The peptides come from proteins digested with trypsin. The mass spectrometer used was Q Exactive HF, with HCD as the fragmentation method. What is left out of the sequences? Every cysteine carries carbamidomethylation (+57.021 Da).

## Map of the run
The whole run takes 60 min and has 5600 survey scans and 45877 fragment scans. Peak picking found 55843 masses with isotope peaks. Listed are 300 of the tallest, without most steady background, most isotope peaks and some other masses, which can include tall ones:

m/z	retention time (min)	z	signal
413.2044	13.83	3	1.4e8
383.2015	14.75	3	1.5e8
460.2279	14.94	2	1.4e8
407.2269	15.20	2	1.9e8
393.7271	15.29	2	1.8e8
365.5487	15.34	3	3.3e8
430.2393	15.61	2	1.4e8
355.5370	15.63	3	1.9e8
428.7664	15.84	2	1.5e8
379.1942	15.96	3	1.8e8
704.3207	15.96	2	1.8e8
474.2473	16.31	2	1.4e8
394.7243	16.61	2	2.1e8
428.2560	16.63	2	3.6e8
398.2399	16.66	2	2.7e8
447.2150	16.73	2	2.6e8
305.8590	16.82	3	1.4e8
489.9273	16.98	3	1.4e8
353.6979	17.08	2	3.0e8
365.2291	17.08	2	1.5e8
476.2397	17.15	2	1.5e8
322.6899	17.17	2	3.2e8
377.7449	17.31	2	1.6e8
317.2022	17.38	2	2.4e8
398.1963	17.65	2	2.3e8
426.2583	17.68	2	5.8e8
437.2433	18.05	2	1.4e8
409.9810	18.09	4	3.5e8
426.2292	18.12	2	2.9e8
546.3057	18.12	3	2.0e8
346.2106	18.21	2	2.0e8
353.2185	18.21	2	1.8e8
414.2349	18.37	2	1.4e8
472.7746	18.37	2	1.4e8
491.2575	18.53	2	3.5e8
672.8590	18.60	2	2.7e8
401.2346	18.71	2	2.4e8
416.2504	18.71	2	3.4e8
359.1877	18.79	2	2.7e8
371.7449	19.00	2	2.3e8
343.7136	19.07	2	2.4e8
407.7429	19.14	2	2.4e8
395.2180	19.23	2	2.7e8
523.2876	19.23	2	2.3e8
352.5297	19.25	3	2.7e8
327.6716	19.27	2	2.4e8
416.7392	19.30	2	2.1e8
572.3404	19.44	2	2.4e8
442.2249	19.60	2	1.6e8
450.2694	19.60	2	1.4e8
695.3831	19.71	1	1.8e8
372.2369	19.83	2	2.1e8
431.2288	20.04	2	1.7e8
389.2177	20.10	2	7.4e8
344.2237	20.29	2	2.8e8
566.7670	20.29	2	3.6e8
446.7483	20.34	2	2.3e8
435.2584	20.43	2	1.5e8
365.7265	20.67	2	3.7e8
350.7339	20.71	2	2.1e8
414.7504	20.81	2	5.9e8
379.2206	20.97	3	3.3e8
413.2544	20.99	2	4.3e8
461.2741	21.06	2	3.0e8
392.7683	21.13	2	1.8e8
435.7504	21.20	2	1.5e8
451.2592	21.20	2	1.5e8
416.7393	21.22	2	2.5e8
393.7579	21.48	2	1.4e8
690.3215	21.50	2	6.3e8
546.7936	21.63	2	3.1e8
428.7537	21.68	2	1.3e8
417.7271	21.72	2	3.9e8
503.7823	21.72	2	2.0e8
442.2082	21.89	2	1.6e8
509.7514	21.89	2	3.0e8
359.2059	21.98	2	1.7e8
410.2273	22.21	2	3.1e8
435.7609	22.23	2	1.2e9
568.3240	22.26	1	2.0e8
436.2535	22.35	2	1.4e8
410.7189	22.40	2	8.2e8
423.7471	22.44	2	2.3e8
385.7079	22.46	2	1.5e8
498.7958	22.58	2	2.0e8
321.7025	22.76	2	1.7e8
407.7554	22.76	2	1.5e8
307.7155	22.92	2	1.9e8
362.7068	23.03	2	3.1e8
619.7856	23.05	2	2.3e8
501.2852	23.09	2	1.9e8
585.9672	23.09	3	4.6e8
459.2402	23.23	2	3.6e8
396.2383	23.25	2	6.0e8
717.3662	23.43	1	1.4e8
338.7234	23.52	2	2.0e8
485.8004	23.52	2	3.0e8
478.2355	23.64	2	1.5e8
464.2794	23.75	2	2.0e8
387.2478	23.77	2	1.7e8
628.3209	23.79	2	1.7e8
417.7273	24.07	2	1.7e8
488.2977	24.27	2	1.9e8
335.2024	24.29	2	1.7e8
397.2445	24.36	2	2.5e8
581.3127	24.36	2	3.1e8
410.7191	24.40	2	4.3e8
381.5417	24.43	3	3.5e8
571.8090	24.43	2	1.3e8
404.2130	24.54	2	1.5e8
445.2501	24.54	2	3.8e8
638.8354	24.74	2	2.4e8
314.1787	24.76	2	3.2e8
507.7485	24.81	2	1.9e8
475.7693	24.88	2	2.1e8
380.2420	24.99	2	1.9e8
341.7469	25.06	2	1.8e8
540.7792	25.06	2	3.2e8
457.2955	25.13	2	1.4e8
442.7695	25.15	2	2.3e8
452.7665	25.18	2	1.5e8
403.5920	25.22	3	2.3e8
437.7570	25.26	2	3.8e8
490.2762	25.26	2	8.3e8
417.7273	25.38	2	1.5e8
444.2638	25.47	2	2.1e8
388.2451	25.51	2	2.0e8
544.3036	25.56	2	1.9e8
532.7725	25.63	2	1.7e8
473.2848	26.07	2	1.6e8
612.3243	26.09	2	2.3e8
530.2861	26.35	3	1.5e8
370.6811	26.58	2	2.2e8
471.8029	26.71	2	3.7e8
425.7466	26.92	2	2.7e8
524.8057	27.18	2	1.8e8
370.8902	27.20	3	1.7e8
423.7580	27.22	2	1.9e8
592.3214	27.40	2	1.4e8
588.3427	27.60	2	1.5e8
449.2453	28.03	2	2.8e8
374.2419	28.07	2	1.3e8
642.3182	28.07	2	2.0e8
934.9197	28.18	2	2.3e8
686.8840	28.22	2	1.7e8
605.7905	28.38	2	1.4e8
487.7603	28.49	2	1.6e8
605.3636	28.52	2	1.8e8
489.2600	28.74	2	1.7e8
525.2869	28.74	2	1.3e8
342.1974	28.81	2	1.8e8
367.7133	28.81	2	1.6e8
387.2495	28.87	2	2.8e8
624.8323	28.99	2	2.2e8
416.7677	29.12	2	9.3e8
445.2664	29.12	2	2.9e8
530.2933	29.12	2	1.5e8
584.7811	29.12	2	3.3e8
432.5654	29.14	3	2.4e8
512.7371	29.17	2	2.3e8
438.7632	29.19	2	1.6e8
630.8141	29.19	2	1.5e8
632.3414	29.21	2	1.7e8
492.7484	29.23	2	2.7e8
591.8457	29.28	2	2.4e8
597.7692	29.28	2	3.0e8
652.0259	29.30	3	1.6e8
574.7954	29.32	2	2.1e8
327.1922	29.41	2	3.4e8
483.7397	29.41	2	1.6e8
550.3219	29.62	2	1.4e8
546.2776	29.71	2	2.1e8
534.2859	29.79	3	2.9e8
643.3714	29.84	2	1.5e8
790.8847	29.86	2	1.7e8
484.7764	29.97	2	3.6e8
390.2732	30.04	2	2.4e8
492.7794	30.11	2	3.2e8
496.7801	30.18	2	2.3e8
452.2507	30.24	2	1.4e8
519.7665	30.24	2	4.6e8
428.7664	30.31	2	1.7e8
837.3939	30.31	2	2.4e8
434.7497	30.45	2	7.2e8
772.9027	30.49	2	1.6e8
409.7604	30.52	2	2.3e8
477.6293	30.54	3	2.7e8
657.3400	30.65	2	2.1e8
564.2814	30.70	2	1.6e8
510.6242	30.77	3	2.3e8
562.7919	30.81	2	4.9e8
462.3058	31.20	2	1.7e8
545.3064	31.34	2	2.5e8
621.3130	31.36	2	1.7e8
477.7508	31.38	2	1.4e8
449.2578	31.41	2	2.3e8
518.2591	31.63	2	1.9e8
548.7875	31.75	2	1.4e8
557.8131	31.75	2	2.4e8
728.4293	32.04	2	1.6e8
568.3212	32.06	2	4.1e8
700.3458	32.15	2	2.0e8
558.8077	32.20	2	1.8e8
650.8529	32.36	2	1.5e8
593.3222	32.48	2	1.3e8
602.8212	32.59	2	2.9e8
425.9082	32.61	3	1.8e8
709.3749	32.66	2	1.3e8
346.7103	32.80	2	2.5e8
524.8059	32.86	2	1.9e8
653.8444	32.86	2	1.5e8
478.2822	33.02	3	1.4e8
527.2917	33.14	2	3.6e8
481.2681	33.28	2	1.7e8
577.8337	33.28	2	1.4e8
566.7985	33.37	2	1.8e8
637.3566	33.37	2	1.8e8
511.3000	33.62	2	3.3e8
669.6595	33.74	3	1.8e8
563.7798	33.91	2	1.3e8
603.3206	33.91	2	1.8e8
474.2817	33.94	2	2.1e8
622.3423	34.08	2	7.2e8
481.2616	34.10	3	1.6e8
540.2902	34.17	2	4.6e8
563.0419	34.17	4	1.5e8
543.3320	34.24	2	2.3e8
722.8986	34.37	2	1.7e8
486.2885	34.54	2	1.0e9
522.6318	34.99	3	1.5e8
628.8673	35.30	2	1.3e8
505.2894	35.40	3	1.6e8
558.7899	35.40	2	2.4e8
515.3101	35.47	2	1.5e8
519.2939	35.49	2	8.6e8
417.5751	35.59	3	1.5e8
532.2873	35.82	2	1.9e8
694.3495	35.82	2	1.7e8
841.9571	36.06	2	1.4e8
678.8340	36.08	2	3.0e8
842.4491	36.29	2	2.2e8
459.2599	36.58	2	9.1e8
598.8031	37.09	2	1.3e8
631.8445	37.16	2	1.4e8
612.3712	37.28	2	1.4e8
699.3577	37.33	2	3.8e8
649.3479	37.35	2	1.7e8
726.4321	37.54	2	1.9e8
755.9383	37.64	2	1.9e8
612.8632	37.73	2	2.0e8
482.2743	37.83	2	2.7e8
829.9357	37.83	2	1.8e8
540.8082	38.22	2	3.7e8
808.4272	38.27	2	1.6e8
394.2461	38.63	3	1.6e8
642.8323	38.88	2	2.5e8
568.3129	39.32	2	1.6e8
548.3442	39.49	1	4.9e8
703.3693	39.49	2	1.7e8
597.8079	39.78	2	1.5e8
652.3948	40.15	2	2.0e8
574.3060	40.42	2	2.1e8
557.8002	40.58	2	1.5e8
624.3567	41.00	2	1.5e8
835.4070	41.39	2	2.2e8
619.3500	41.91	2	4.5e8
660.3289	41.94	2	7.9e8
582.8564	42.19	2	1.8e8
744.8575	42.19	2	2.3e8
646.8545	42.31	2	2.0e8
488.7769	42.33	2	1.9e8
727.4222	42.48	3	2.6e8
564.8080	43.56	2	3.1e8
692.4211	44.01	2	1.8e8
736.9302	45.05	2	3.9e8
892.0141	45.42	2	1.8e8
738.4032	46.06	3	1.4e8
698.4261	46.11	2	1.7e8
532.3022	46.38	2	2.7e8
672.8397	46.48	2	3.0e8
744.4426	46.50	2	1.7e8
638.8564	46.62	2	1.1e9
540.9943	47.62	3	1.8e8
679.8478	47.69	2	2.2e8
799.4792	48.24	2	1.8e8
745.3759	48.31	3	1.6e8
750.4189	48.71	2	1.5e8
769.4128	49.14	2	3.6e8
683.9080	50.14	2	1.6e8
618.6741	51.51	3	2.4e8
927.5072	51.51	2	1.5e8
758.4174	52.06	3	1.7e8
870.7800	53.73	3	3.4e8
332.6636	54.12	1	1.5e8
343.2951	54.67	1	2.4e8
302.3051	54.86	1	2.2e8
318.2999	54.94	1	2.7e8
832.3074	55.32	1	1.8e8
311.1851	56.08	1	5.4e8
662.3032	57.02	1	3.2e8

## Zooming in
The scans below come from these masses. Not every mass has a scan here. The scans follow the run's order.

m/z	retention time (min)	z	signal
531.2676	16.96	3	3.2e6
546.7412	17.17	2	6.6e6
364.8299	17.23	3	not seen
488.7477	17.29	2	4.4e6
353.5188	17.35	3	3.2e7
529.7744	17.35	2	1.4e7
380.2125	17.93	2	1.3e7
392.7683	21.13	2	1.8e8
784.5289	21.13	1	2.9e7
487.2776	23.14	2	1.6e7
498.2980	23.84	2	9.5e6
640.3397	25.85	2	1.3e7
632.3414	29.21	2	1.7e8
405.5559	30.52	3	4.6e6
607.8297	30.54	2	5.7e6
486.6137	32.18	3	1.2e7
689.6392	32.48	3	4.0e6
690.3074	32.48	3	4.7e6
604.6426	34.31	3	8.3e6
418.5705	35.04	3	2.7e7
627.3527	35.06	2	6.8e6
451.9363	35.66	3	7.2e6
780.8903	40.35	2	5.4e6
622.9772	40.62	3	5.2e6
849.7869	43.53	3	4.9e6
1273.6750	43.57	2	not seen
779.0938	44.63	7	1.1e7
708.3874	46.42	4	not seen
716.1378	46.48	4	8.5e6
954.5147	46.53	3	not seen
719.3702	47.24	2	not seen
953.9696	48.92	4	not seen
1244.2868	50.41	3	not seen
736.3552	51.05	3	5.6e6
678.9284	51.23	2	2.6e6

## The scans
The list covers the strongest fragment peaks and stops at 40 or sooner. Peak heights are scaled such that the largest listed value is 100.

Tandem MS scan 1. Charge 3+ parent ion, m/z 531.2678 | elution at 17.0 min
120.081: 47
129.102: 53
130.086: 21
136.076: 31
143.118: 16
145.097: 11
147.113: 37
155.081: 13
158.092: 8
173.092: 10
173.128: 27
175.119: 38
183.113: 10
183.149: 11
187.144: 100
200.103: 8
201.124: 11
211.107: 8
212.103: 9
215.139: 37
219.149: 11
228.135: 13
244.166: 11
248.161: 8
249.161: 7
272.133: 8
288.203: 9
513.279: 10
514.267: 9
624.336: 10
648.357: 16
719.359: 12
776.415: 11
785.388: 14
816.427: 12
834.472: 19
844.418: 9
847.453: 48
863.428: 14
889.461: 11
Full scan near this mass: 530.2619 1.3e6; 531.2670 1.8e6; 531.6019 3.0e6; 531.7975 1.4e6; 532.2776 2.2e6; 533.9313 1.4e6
Potential peptides: {"QAVTNPHNTFYATK": "90%"}
Peak annotations:
129.10: y1-H2O
120.08: imm F
147.11: y1
136.08: imm Y
130.09: y1-NH3
844.42: y7
514.27: b5
248.16: y2
200.10: b2

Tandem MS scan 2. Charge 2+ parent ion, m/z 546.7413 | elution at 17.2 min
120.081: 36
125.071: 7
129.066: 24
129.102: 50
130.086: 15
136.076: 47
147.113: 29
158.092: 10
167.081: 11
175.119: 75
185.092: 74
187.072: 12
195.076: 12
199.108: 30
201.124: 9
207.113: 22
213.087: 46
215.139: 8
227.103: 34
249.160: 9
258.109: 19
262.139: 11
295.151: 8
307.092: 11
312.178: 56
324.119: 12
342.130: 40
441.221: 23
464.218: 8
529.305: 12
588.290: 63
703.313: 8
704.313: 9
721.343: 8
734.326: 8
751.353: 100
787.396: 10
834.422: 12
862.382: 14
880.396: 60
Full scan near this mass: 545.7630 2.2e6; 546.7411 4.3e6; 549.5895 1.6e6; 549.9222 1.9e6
Potential peptides: {"DPEYFEHR": "99%"}
Peak annotations:
751.35: y5
175.12: y1
185.09: a2
588.29: y4
880.40: y6
312.18: y2
136.08: imm Y
213.09: b2
342.13: b3
120.08: imm F
227.10: internal PE
199.11: internal PE-CO
441.22: y3
862.38: y6-H2O
195.08: b2-H2O
324.12: b3-H2O
158.09: y1-NH3
295.15: y2-NH3
734.33: y5-NH3

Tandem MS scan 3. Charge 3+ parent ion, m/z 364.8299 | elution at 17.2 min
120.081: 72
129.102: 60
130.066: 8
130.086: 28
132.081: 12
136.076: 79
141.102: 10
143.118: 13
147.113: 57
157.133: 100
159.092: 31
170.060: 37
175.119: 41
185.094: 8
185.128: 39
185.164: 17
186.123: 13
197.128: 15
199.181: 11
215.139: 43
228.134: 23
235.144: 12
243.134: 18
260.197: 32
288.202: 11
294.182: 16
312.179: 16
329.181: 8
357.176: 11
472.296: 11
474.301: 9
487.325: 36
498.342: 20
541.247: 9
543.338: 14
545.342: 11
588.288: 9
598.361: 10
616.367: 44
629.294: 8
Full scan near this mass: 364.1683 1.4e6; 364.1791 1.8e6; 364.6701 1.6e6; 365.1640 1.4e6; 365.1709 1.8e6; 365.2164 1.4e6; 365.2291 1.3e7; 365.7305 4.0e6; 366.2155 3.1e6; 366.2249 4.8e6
Same neutral mass as scan 2, in a different charge state and at about the same time. Recurring here: that scan's y1, y2 and y4.
Potential peptides: {"DPEYFEHR": "85%", "none of these": "15%"}
Peak annotations:
136.08: imm Y
120.08: imm F
175.12: y1
312.18: y2
588.29: y4
185.09: a2

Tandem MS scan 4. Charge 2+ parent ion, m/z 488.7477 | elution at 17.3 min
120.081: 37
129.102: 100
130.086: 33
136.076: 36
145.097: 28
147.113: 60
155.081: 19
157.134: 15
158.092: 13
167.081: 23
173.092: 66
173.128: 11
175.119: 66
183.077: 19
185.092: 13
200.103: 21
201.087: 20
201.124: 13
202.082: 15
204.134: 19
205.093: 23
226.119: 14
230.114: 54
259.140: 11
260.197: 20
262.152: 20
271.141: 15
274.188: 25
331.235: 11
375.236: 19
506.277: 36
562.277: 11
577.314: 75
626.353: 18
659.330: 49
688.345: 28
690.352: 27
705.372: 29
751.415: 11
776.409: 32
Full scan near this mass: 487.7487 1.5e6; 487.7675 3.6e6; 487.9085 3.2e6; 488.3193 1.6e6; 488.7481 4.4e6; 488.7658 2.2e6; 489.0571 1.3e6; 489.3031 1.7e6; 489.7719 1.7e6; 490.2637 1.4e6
Potential peptides: {"EAAQAMLSR": "99%"}
Peak annotations:
577.31: y5
175.12: y1
173.09: a2
506.28: y4
776.41: y7
705.37: y6
688.35: y6-NH3
262.15: y2
201.09: b2
375.24: y3
183.08: b2-H2O
271.14: internal AAQ
158.09: y1-NH3

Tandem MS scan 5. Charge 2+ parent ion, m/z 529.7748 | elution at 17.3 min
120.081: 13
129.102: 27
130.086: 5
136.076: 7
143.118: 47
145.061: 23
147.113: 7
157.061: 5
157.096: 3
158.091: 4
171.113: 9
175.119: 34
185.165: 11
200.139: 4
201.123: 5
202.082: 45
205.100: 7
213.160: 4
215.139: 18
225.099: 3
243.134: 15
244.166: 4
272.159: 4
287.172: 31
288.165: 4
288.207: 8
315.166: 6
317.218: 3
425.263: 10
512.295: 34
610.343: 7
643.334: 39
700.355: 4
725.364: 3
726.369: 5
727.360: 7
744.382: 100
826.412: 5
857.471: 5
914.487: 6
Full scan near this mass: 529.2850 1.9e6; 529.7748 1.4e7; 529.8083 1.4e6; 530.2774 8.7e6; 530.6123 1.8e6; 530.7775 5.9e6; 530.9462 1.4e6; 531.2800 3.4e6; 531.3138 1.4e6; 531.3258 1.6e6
Potential peptides: {"SGGITMSHLR": "99%"}
Peak annotations:
744.38: y6
143.12: internal GI-CO
202.08: b3
643.33: y5
512.30: y4
175.12: y1
287.17: a4
145.06: b2
215.14: internal IT
425.26: y3
171.11: internal GI
727.36: y6-NH3
914.49: y8
315.17: b4
726.37: y6-H2O
857.47: y7
272.16: internal GIT
158.09: y1-NH3
225.10: internal SH

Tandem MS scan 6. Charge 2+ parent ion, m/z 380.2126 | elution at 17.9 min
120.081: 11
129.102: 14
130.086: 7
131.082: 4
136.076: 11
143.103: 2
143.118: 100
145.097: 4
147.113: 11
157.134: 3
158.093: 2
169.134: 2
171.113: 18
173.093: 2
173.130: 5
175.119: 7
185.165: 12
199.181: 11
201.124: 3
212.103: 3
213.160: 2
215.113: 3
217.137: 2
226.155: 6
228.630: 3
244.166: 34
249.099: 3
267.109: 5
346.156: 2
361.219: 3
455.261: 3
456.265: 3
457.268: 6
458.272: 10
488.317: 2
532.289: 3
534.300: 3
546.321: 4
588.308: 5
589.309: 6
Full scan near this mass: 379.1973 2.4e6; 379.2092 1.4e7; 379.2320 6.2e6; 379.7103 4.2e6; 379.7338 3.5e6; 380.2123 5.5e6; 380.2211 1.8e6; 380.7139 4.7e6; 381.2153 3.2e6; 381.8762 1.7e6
Potential peptides: unassigned

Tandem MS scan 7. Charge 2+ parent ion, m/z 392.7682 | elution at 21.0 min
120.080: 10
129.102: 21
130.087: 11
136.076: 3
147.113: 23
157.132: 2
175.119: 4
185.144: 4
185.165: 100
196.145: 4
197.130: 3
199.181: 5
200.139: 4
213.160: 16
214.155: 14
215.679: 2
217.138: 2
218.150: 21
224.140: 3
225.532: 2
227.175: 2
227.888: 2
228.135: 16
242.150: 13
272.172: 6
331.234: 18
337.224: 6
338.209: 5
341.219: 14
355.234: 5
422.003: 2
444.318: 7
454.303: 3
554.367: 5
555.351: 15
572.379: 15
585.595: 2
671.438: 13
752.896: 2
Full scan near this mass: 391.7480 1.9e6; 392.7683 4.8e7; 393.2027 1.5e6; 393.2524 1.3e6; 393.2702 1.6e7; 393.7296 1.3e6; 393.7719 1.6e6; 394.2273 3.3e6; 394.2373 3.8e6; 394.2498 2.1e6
Potential peptides: {"IVQIIAK": "99%"}
Peak annotations:
185.17: a2
147.11: y1
218.15: y2
129.10: y1-H2O
331.23: y3
213.16: b2
228.14: internal VQ
572.38: y5
555.35: y5-NH3
341.22: b3
214.16: internal QI-CO
242.15: internal QI
130.09: y1-NH3
444.32: y4
199.18: internal II-CO
355.23: internal QII
200.14: y2-H2O
454.30: b4
227.18: internal II

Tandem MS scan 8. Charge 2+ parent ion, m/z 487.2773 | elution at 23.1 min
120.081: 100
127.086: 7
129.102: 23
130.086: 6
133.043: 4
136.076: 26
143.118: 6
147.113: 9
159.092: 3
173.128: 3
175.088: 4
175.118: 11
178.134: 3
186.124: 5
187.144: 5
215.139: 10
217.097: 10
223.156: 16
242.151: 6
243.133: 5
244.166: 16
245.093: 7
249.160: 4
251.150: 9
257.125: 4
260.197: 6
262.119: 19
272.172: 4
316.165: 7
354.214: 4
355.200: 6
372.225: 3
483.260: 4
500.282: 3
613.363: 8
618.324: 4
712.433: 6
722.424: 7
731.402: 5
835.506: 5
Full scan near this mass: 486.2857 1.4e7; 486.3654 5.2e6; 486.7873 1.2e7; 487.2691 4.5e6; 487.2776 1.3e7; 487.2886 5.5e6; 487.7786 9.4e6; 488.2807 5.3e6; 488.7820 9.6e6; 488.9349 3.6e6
Potential peptides: {"FNVLQQPK": "99%"}
Peak annotations:
120.08: imm F
129.10: y1-H2O
262.12: b2
244.17: y2
147.11: y1
613.36: y5
245.09: b2-NH3
712.43: y6
355.20: y3-NH3
242.15: internal LQ
130.09: y1-NH3
257.13: internal QQ
483.26: y4-NH3
354.21: y3-H2O
372.23: y3
500.28: y4

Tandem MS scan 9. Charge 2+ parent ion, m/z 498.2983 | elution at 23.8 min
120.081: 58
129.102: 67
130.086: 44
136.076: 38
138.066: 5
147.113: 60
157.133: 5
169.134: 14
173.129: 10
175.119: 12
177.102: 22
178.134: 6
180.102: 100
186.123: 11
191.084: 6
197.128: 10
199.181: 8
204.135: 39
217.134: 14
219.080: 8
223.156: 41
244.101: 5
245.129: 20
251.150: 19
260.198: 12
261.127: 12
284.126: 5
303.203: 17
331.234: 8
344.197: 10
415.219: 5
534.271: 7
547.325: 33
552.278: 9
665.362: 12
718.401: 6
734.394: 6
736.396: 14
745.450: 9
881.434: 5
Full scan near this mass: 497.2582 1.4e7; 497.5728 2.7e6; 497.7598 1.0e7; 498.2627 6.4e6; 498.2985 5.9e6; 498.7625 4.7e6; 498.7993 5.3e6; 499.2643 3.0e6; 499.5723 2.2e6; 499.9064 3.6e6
Potential peptides: {"HIDSVLALK": "99%"}
Peak annotations:
129.10: y1-H2O
147.11: y1
130.09: y1-NH3
223.16: a2
251.15: b2
736.40: b7
665.36: b6
260.20: y2
745.45: y7
552.28: b5
331.23: y3
534.27: b5-H2O
415.22: internal IDSV

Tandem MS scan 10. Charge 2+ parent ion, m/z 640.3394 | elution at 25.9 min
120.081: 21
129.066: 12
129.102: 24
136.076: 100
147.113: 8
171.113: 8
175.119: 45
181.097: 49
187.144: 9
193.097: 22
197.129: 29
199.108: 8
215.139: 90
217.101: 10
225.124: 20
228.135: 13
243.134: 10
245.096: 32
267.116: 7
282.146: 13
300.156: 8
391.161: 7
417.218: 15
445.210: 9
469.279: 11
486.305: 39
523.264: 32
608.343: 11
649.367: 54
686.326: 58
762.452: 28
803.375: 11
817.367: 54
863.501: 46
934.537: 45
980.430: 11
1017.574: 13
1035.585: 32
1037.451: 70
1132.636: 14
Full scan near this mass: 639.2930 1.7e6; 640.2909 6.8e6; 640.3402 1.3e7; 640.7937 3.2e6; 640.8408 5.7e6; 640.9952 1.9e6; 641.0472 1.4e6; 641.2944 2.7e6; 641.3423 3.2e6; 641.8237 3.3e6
Potential peptides: {"M[Oxidation]PTATIYPTIR": "99%"}
Peak annotations:
136.08: imm Y
215.14: internal TI
649.37: y5
181.10: b2-CH4SO
863.50: y7
934.54: y8
175.12: y1
486.31: y4
1035.59: y9
245.10: b2
197.13: internal TI-H2O
762.45: y6
1132.64: y10
282.15: b3-CH4SO
1017.57: y9-H2O
469.28: y4-NH3
608.34: prec-CH4SO²⁺
217.10: a2
187.14: internal TI-CO
199.11: internal PT
171.11: internal PT-CO

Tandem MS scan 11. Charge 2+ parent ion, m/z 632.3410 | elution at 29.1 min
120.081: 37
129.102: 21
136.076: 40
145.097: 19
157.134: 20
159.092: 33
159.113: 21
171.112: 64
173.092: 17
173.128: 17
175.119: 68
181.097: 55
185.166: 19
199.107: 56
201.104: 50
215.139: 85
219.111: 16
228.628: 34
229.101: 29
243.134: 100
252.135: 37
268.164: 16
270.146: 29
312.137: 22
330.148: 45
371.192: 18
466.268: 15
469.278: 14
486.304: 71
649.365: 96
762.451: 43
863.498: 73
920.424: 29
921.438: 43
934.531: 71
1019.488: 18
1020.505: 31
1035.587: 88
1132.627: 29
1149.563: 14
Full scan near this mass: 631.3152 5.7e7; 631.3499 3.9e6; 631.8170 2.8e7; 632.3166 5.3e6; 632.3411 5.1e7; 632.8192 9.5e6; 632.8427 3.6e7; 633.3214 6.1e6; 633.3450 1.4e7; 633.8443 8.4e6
Against scan 10, this peptide measures about 16.00 Da lighter. Shared peaks include scan 10's y1, y4, y5, y6, y7, y8, y9 and y10. Shifted by that mass: scan 10's b2 to 229.10.
Potential peptides: {"MPTATIYPTIR": "99%"}
Peak annotations:
649.37: y5
1035.59: y9
215.14: internal TI
863.50: y7
934.53: y8
486.30: y4
175.12: y1
171.11: internal PT-CO
199.11: internal PT
181.10: internal PT-H2O
201.10: a2
330.15: b3
762.45: y6
136.08: imm Y
252.14: internal PTA-H2O
229.10: b2
270.15: internal PTA
1132.63: y10
312.14: b3-H2O
145.10: internal TA-CO
371.19: internal PTAT
173.09: internal TA
469.28: y4-NH3

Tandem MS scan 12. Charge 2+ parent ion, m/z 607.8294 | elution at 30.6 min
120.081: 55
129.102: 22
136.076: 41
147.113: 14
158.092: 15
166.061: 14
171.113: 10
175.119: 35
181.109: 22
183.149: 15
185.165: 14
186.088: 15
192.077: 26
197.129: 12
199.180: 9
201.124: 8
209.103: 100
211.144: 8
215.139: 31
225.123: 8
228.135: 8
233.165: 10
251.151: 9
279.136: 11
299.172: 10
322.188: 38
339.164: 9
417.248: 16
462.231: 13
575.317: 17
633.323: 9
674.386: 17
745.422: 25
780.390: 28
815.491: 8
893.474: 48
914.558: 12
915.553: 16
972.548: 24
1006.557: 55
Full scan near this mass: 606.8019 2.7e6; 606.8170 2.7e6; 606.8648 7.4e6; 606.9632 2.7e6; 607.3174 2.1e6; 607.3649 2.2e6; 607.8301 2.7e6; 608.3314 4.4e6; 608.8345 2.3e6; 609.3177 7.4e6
Potential peptides: {"AHLLFTDLER": "99%"}
Peak annotations:
209.10: b2
120.08: imm F
1006.56: y8
893.47: y7
322.19: b3
175.12: y1
780.39: y6
181.11: a2
417.25: y3
158.09: y1-NH3
633.32: y5
251.15: internal HL

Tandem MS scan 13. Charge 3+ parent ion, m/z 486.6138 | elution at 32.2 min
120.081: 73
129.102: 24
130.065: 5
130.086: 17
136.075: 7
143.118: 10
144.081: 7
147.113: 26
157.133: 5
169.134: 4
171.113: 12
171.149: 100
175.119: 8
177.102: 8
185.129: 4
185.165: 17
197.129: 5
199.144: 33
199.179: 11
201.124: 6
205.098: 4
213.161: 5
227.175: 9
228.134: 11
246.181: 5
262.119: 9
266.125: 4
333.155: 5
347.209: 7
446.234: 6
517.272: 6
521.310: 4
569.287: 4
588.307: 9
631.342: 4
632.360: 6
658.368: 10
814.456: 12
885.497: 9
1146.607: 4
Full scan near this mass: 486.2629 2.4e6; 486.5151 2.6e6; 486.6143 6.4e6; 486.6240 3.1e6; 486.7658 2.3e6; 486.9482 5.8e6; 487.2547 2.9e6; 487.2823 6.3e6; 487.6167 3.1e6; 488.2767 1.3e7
Potential peptides: {"VVLGGFAGVHQFVK": "99%"}
Peak annotations:
171.15: a2
120.08: imm F
199.14: b2
147.11: y1
129.10: y1-H2O
130.09: y1-NH3
185.17: internal VL-CO
171.11: internal LG
814.46: y7
228.13: internal LGG
143.12: internal LG-CO
658.37: y5
262.12: internal GGF
885.50: y8
177.10: internal GF-CO
333.16: internal GGFA
197.13: y3²⁺
213.16: internal VL
246.18: y2
266.13: internal HQ
205.10: internal GF
1146.61: y11
521.31: y4

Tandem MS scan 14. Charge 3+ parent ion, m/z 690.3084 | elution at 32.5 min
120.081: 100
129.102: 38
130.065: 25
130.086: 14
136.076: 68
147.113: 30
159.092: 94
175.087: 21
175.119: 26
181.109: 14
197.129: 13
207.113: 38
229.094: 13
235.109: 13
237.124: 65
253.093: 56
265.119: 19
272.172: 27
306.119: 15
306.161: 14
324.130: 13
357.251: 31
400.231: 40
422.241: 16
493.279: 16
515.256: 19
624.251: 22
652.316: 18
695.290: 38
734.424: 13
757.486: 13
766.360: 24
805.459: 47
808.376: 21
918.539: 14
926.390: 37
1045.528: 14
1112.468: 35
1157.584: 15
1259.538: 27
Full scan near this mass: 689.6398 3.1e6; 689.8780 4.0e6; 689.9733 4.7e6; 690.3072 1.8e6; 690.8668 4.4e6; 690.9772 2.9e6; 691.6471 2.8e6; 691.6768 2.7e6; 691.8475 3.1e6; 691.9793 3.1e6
Potential peptides: {"HDAWNALFWCNHDQPR with an M+2 precursor": "99%"}
Peak annotations:
120.08: imm F
159.09: imm W
253.09: b2
400.23: y3
695.29: b6
926.39: y7
1112.47: y8
272.17: y2
1259.54: y9
175.12: y1
766.36: y6
624.25: b5
808.38: b7
515.26: y4
652.32: y5
306.12: b3-H2O
324.13: b3

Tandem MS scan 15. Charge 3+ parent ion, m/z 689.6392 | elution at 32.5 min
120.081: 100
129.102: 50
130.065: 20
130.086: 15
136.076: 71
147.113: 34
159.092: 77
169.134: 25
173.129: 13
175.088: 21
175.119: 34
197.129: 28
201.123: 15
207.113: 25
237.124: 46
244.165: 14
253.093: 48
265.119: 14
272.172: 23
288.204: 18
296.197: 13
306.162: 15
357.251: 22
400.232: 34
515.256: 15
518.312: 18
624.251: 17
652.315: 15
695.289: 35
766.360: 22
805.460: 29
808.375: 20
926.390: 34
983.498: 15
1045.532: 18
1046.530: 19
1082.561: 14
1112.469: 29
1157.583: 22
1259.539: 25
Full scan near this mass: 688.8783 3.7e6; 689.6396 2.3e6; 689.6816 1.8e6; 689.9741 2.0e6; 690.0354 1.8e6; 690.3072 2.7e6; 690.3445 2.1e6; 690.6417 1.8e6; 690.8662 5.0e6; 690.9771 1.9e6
Potential peptides: {"HDAWNALFWCNHDQPR": "99%"}
Peak annotations:
120.08: imm F
159.09: imm W
253.09: b2
695.29: b6
400.23: y3
175.12: y1
926.39: y7
1112.47: y8
1259.54: y9
272.17: y2
766.36: y6
808.38: b7
624.25: b5
652.32: y5
515.26: y4

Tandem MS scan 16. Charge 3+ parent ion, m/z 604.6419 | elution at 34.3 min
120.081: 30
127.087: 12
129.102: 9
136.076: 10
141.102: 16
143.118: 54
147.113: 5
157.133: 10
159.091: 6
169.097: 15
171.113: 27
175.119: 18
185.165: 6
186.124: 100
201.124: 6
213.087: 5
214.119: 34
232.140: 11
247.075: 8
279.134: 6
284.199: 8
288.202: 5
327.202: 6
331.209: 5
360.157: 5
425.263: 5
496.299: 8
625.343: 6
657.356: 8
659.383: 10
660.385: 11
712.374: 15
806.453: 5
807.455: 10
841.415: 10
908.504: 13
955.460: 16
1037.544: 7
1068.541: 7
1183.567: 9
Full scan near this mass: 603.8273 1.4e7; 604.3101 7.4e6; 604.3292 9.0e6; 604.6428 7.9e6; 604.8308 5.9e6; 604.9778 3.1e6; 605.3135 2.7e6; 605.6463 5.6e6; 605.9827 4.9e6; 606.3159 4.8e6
Potential peptides: {"NVLGIMDLNESEAHIR with an M+1 precursor": "99%"}
Peak annotations:
186.12: a2
143.12: internal LG-CO
214.12: b2
171.11: internal LG
175.12: y1
955.46: y8
712.37: y6
841.42: y7
1183.57: y10
247.08: internal MD
496.30: y4
284.20: internal LGI
1068.54: y9
327.20: b3
625.34: y5
288.20: y2
425.26: y3
360.16: internal IMD

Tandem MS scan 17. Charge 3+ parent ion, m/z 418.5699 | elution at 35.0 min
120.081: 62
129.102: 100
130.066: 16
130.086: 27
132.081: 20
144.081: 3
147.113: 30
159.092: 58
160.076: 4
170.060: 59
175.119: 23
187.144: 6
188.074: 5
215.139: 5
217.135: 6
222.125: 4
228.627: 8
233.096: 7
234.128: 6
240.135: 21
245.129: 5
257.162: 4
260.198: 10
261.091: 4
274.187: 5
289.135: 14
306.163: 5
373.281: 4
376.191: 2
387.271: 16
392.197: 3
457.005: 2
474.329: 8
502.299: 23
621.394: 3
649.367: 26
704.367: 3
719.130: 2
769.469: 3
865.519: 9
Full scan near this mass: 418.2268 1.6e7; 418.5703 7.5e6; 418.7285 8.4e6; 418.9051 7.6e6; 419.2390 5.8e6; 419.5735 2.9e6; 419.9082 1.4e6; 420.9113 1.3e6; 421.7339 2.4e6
Potential peptides: {"MEKPFFTLLK": "99%"}
Peak annotations:
129.10: y1-H2O
120.08: imm F
147.11: y1
130.09: y1-NH3
260.20: y2
865.52: y7
474.33: y4
233.10: a2
187.14: y3²⁺
261.09: b2
373.28: y3
621.39: y5
392.20: internal PFF

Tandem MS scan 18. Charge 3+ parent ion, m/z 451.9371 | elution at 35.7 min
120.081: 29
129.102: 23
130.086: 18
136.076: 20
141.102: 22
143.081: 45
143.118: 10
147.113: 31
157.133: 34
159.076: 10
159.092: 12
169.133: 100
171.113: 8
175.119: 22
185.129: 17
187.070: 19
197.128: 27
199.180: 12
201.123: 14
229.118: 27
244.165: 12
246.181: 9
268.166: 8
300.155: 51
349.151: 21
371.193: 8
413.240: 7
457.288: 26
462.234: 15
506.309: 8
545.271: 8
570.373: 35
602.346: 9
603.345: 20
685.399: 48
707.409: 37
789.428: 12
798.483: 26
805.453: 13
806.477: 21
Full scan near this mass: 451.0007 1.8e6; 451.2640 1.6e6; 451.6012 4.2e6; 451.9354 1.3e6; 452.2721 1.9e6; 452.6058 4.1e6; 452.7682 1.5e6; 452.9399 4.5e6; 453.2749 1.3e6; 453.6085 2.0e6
Potential peptides: {"AALDALIDLGRPK with an M+1 precursor": "99%"}
Peak annotations:
300.16: internal ALD
685.40: y6
143.08: b2
570.37: y5
147.11: y1
798.48: y7
457.29: y4
129.10: y1-H2O
130.09: y1-NH3
244.17: y2
371.19: b4
413.24: internal LDAL

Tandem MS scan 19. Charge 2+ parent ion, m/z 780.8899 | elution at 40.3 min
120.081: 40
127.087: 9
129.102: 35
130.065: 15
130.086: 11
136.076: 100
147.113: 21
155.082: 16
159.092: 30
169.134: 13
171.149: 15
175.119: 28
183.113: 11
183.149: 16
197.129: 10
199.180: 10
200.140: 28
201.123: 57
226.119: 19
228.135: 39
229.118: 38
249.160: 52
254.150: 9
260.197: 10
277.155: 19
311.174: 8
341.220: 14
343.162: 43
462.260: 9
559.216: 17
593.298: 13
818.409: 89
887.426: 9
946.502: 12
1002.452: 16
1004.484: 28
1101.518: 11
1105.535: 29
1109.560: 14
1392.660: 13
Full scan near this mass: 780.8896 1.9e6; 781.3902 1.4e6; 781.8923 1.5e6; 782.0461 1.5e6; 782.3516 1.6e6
Potential peptides: {"DLNITWPQMSDLK": "99%"}
Peak annotations:
818.41: y7
201.12: a2
343.16: b3
229.12: b2
129.10: y1-H2O
159.09: imm W
1105.54: y9
1004.48: y8
147.11: y1
559.22: internal PQMSD
341.22: internal LNI
593.30: y5
130.09: y1-NH3
260.20: y2
462.26: y4
Likely also present: YILNLIDTPGHVDFSYEVSR [z=3] - y1 175.12, b2 277.16, y7 887.43, y8 1002.45, y9 1101.52, y12 1392.66

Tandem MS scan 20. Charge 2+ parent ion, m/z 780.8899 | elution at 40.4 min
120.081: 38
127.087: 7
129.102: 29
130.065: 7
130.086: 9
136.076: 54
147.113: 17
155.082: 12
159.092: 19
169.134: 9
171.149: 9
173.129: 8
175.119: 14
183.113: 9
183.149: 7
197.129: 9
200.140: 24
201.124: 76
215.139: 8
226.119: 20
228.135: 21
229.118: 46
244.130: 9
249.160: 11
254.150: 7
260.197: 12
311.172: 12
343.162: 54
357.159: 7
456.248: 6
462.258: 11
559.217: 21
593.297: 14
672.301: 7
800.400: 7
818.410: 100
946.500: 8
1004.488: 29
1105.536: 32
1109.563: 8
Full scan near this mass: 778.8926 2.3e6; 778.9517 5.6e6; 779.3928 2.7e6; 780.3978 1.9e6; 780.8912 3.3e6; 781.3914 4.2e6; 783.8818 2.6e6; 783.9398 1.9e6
The same precursor as scan 19 and at about the same time. The peaks in common include scan 19's b3, y1, y2, y4, y5, y7, y8 and y9.
Potential peptides: {"DLNITWPQMSDLK": "99%"}
Peak annotations:
818.41: y7
201.12: a2
343.16: b3
229.12: b2
1105.54: y9
1004.49: y8
129.10: y1-H2O
200.14: internal LN-CO
228.14: internal LN
559.22: internal PQMSD
226.12: internal PQ
159.09: imm W
147.11: y1
593.30: y5
260.20: y2
462.26: y4
130.09: y1-NH3
197.13: internal IT-H2O
215.14: internal IT
672.30: internal PQMSDL
357.16: internal PQM
800.40: y7-H2O
456.25: b4

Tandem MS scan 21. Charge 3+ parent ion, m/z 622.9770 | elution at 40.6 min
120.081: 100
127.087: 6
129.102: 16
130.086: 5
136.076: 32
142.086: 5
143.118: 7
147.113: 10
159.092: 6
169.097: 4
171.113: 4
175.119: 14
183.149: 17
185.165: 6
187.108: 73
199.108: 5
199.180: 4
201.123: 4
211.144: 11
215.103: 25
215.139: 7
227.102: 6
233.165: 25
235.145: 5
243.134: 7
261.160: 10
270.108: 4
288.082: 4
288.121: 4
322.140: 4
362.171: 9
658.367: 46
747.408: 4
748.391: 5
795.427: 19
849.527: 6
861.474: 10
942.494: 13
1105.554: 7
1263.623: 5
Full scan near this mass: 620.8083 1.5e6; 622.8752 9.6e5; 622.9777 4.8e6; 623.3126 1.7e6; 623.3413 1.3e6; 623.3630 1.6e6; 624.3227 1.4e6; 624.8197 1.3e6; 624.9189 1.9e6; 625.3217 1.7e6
Potential peptides: {"DVFLESAYFHPTWVR": "80%", "DVFIESAYFHPTWVR": "15%"}
Peak annotations for the leading candidate:
120.08: imm F
187.11: a2
658.37: y5
136.08: imm Y
215.10: b2
233.17: internal FL-CO
795.43: y6
175.12: y1
942.49: y7
261.16: internal FL
362.17: b3
243.13: internal LE
1105.55: y8
215.14: internal LE-CO
159.09: imm W
1263.62: y10
199.11: internal PT
288.12: internal ESA
322.14: internal SAY
171.11: internal PT-CO
270.11: internal ESA-H2O

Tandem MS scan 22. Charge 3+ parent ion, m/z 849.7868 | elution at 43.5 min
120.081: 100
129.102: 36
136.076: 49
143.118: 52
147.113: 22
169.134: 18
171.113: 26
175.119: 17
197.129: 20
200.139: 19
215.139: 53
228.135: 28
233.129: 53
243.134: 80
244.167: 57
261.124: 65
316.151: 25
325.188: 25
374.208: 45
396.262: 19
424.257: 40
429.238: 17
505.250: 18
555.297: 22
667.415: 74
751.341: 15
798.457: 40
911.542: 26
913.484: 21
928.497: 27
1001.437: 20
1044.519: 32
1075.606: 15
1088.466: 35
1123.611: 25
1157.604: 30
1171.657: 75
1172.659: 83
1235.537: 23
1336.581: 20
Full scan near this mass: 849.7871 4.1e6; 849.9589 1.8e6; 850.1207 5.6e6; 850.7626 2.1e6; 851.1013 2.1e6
Potential peptides: {"IELSSSTSTEINLPYIMPVAGVPK with an M+1 precursor": "90%"}
Peak annotations:
1172.66: y11 isotope
243.13: b2
1171.66: y11
667.42: y7
244.17: y2
215.14: a2
136.08: imm Y
374.21: internal LPY
424.26: internal PVAGV
798.46: y8
129.10: y1-H2O
228.14: internal VAG
911.54: y9
325.19: internal NLP
147.11: y1
505.25: internal PYIM

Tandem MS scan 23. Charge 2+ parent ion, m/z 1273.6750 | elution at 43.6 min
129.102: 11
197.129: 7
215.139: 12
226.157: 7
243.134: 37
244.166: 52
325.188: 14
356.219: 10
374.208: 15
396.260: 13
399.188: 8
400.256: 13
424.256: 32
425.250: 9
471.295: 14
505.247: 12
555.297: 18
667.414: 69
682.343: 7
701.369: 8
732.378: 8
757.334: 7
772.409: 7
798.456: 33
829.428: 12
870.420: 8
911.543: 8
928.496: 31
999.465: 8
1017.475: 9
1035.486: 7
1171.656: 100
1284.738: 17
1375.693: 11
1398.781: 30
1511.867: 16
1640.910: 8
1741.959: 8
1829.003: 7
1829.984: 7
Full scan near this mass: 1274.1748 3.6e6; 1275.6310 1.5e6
Potential peptides: {"IELSSSTSTEINLPYIMPVAGVPK": "99%"}
Peak annotations:
1171.66: y11
667.41: y7
244.17: y2
243.13: b2
798.46: y8
424.26: internal PVAGV
1398.78: y13
1284.74: y12
1511.87: y14
374.21: internal LPY
471.30: y5
325.19: internal NLP
400.26: y4
215.14: a2
505.25: internal PYIM
1375.69: b13
129.10: y1-H2O
356.22: b3
1017.48: b10-H2O
1640.91: y15
911.54: y9
701.37: internal PYIMPV
1741.96: y16
197.13: internal PV
1829.00: y17
1035.49: b10
226.16: y2-H2O

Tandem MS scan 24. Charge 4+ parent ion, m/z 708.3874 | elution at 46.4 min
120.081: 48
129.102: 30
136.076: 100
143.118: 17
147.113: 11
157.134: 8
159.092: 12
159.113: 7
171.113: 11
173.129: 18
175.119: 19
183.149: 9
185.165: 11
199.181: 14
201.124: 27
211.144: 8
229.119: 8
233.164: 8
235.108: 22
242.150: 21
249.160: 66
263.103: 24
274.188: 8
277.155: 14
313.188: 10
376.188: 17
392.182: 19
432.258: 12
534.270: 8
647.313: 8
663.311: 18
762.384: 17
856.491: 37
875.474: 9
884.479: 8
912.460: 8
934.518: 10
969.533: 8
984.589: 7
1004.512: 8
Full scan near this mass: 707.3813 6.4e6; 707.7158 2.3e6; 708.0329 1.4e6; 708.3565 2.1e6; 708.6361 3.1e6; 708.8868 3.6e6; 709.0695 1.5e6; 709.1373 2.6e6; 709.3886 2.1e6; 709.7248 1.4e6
Potential peptides: {"YIDFLAGIAVNVVGHNYKPLVDAVSR": "90%"}
Peak annotations:
136.08: imm Y
249.16: a2
120.08: imm F
856.49: y8
201.12: internal ID-CO
263.10: internal DF
235.11: internal DF-CO
242.15: internal LAG
175.12: y1
392.18: b3
376.19: internal IDF
143.12: internal GI-CO
762.38: b7-H2O
277.16: b2
432.26: y4
171.11: internal GI
313.19: internal VNV
875.47: b8-H2O
183.15: internal PL-CO
229.12: internal ID
884.48: y16²⁺
969.53: y18²⁺
211.14: internal PL
984.59: y9

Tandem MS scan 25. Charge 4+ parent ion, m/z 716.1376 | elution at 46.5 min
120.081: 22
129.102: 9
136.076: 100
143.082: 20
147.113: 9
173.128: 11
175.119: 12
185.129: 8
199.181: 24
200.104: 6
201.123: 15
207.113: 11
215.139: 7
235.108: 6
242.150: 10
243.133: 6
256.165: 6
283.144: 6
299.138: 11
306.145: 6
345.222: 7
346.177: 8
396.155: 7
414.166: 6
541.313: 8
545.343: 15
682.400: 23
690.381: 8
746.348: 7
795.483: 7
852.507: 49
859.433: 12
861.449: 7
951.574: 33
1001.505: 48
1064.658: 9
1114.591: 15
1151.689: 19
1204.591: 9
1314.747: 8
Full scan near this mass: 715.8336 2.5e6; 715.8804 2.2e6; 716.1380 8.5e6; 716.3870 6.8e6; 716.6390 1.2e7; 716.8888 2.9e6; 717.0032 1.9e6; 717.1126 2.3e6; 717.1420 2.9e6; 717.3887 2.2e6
Potential peptides: {"AALERPFTDLQAAYYSIVGLHSLGLR": "99%"}
Peak annotations:
136.08: imm Y
852.51: y8
1001.51: b9
951.57: y9
682.40: y6
120.08: imm F
143.08: b2
1151.69: y11
545.34: y5
1114.59: b10
201.12: internal SI
175.12: y1
173.13: internal SI-CO
207.11: internal AY-CO
242.15: internal LQ
1064.66: y10
1314.75: y12
185.13: internal AL
541.31: b5
346.18: internal PFT
795.48: y7
396.16: internal YYS-H2O
345.22: y3
215.14: internal LE-CO
306.15: internal AAY
243.13: internal LE
235.11: internal AY
256.17: b3
200.10: internal QA
414.17: internal YYS

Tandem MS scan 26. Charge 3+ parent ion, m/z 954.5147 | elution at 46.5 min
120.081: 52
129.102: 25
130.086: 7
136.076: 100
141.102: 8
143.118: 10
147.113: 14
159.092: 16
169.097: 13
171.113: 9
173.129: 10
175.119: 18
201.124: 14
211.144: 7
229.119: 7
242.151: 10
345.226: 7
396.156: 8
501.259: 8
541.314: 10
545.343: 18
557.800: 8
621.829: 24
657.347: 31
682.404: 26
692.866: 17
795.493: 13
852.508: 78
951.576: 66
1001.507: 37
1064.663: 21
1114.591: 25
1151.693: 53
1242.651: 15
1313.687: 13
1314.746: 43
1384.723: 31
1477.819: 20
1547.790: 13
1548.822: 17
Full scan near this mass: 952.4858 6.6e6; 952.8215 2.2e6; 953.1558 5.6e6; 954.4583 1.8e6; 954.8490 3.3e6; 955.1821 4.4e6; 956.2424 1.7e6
Same neutral mass as scan 25, at another charge and at about the same time. Recurring here: that scan's y5, y6, y7, y8, y9, y10, y11 and y12.
Potential peptides: {"AALERPFTDLQAAYYSIVGLHSLGLR": "99%"}
Peak annotations:
136.08: imm Y
852.51: y8
951.58: y9
1151.69: y11
120.08: imm F
1314.75: y12
1001.51: b9
1384.72: b13
657.35: b12²⁺
682.40: y6
1114.59: b10
621.83: b11²⁺
1064.66: y10
1477.82: y13
175.12: y1
545.34: y5
692.87: b13²⁺
1242.65: b11
201.12: internal SI
1313.69: b12
795.49: y7
1547.79: b14
541.31: b5
173.13: internal SI-CO
242.15: internal LQ
143.12: internal GL-CO
171.11: internal GL
557.80: b10²⁺
501.26: b9²⁺
345.23: y3
229.12: internal DL

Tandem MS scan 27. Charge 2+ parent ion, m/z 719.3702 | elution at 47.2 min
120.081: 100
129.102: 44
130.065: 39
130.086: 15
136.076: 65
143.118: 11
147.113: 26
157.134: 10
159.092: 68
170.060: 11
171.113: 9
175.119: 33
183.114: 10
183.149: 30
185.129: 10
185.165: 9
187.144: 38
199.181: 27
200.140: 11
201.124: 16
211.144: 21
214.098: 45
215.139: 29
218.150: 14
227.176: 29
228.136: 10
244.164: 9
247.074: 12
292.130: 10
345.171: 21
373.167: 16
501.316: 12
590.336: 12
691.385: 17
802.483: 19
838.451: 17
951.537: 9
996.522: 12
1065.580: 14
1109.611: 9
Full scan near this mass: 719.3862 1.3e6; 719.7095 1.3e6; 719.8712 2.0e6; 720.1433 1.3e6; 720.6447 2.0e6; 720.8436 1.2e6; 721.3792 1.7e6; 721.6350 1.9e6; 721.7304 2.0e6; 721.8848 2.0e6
Potential peptides: {"WWNLFTGMAIAK": "99%"}
Peak annotations:
120.08: imm F
159.09: imm W
129.10: y1-H2O
147.11: y1
345.17: a2
838.45: y8
691.39: y7
201.12: y2-NH3
373.17: b2
130.09: y1-NH3
218.15: y2
1065.58: y10
590.34: y6
200.14: y2-H2O
951.54: y9

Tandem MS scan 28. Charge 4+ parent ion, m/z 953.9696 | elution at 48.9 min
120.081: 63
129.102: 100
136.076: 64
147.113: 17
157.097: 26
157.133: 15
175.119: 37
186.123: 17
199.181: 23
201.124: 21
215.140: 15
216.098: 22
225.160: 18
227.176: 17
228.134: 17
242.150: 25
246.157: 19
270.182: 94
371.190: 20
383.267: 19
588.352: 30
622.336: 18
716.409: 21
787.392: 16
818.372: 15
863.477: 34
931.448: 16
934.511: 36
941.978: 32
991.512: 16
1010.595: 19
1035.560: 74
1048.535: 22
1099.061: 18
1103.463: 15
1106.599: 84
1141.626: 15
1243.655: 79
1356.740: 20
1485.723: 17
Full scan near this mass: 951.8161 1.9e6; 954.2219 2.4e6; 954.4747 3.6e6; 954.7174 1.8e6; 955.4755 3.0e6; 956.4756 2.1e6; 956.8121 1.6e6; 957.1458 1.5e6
Potential peptides: {"GVILQELKEMDNDMTNVTFDYLHATAFQGTALAR": "99%"}
Peak annotations:
129.10: a2
270.18: b3
1106.60: y11
1243.66: y12
1035.56: y10
136.08: imm Y
120.08: imm F
175.12: y1
934.51: y9
863.48: y8
941.98: y17²⁺
588.35: y6
157.10: b2
242.15: internal LQ
199.18: internal IL-CO
1048.54: y19²⁺
216.10: internal TN
716.41: y7
201.12: internal VT
1356.74: y13
371.19: internal LQE
246.16: y2
383.27: b4
1010.60: b9
622.34: y12²⁺
1099.06: y20²⁺
227.18: internal IL
1485.72: b13
991.51: y18²⁺
1141.63: b10

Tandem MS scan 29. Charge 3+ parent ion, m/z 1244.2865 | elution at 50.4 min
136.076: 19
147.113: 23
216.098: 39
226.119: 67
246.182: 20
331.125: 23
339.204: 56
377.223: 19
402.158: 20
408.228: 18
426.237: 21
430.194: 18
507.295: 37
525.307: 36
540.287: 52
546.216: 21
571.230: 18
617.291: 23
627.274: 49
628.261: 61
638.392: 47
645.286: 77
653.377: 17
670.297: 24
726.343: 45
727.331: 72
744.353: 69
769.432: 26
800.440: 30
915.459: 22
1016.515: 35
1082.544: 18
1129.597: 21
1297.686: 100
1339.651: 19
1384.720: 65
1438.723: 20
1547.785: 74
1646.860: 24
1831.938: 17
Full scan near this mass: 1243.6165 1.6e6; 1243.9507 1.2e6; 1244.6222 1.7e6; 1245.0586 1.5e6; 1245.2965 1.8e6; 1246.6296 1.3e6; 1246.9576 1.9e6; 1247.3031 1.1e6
Potential peptides: {"NTDASGVVPQISVIMGPCAGGAVYSPALTDFIYMVK with an M+2 precursor": "99%"}
Peak annotations:
1297.69: y11
645.29: b7
1547.79: y13
727.33: b8-NH3
744.35: b8
226.12: internal PQ
1384.72: y12
628.26: b7-NH3
339.20: internal PQI
540.29: y4
627.27: b7-H2O
638.39: internal PQISVI
726.34: b8-H2O
216.10: b2
525.31: internal PQISV
1016.52: y8
800.44: y6
1646.86: y14
147.11: y1
617.29: a7
331.13: b3
915.46: y7
426.24: internal PQIS
546.22: b6
1129.60: y9
402.16: b4
246.18: y2
136.08: imm Y
377.22: y3
1082.54: b11
1831.94: y17

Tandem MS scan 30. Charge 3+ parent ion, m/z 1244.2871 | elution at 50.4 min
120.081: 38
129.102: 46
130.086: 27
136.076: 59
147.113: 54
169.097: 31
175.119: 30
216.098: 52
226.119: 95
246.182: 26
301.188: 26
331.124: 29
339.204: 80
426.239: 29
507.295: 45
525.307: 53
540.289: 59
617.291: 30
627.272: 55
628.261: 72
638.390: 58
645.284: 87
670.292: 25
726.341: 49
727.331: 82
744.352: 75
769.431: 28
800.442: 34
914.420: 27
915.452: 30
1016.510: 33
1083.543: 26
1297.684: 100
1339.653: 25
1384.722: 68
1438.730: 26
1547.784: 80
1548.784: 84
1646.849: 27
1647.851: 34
Potential peptides: {"NTDASGVVPQISVIMGPCAGGAVYSPALTDFIYMVK with an M+2 precursor": "85%", "none of these": "15%"}
Peak annotations:
1297.68: y11
226.12: internal PQ
645.28: b7
1548.78: y13 isotope
727.33: b8-NH3
1547.78: y13
339.20: internal PQI
744.35: b8
628.26: b7-NH3
1384.72: y12
540.29: y4
136.08: imm Y
638.39: internal PQISVI
627.27: b7-H2O
147.11: y1
525.31: internal PQISV
216.10: b2
726.34: b8-H2O
129.10: y1-H2O
120.08: imm F
800.44: y6
1647.85: y14 isotope
1016.51: y8
169.10: internal PA
617.29: a7
331.12: b3
130.09: y1-NH3
1646.85: y14
246.18: y2

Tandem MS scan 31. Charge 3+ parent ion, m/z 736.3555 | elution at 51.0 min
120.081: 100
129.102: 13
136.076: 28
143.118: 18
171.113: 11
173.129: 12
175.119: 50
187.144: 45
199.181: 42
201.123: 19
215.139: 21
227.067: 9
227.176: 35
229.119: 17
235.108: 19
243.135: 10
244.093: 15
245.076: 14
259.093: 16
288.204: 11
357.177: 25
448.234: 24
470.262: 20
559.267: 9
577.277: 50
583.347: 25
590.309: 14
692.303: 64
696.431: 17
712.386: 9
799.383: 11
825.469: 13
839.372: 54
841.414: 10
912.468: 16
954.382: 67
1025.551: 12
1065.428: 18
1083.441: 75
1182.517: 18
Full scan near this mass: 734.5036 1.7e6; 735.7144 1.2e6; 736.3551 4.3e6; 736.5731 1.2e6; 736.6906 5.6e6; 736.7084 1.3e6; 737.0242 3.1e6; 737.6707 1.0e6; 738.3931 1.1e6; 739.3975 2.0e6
Potential peptides: {"ILLDQIEEAVEDFDECIR": "99%"}
Peak annotations:
120.08: imm F
1083.44: y8
692.30: y5
839.37: y6
577.28: y4
175.12: y1
199.18: a2
227.18: b2
583.35: b5
357.18: internal LDQ
448.23: y3
215.14: internal IE-CO
470.26: internal LLDQ
201.12: internal LD-CO
143.12: internal AV-CO
1065.43: y8-H2O
1182.52: y9
696.43: b6
229.12: internal LD
259.09: internal EE
244.09: internal DQ
245.08: internal ED
825.47: b7
1025.55: b9
288.20: y2
171.11: internal AV
243.14: internal IE
227.07: internal ED-H2O
559.27: y4-H2O

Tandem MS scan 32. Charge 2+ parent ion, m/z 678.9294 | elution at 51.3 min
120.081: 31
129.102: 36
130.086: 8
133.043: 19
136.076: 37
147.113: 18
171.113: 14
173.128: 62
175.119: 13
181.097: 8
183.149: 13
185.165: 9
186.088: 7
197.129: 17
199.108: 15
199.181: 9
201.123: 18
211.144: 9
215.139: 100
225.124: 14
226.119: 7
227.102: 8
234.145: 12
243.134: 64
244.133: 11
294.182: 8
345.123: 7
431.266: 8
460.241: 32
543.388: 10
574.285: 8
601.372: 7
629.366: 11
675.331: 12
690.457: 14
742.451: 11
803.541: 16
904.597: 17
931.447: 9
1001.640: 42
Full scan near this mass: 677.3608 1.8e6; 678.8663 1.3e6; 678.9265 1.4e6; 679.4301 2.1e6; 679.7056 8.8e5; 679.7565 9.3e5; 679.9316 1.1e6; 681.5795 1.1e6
Potential peptides: {"EILPTLFGLLLK": "99%"}
Peak annotations:
215.14: a2
243.13: b2
1001.64: y9
129.10: y1-H2O
120.08: imm F
147.11: y1
904.60: y8
803.54: y7
199.11: internal PT
690.46: y6
171.11: internal GL
225.12: b2-H2O
183.15: internal LP-CO
629.37: internal PTLFGL
543.39: y5
211.14: internal LP
431.27: internal LFGL
130.09: y1-NH3
181.10: internal PT-H2O

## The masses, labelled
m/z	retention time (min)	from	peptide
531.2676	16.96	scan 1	QAVTNPHNTFYATK
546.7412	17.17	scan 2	DPEYFEHR
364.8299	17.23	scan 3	DPEYFEHR
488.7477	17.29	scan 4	EAAQAMLSR
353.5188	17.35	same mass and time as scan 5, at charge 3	SGGITMSHLR
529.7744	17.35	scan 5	SGGITMSHLR
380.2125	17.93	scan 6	unknown
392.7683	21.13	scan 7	IVQIIAK
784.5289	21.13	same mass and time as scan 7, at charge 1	IVQIIAK
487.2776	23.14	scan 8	FNVLQQPK
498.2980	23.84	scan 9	HIDSVLALK
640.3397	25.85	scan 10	M[Oxidation]PTATIYPTIR
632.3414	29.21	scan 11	MPTATIYPTIR
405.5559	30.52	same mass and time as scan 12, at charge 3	AHLLFTDLER
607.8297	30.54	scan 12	AHLLFTDLER
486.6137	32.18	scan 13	VVLGGFAGVHQFVK
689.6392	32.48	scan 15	HDAWNALFWCNHDQPR
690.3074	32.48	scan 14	HDAWNALFWCNHDQPR with an M+2 precursor
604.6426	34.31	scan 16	NVLGIMDLNESEAHIR with an M+1 precursor
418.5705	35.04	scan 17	MEKPFFTLLK
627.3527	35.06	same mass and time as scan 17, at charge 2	MEKPFFTLLK
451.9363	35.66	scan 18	AALDALIDLGRPK with an M+1 precursor
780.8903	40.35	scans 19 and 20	DLNITWPQMSDLK
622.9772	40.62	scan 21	DVFLESAYFHPTWVR (I or L uncertain)
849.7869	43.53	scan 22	IELSSSTSTEINLPYIMPVAGVPK with an M+1 precursor
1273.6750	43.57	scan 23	IELSSSTSTEINLPYIMPVAGVPK
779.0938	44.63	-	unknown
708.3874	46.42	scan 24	YIDFLAGIAVNVVGHNYKPLVDAVSR
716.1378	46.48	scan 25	AALERPFTDLQAAYYSIVGLHSLGLR
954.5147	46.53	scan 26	AALERPFTDLQAAYYSIVGLHSLGLR
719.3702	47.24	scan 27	WWNLFTGMAIAK
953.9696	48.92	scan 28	GVILQELKEMDNDMTNVTFDYLHATAFQGTALAR
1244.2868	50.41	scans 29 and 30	NTDASGVVPQISVIMGPCAGGAVYSPALTDFIYMVK with an M+2 precursor
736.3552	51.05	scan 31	ILLDQIEEAVEDFDECIR
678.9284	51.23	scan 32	EILPTLFGLLLK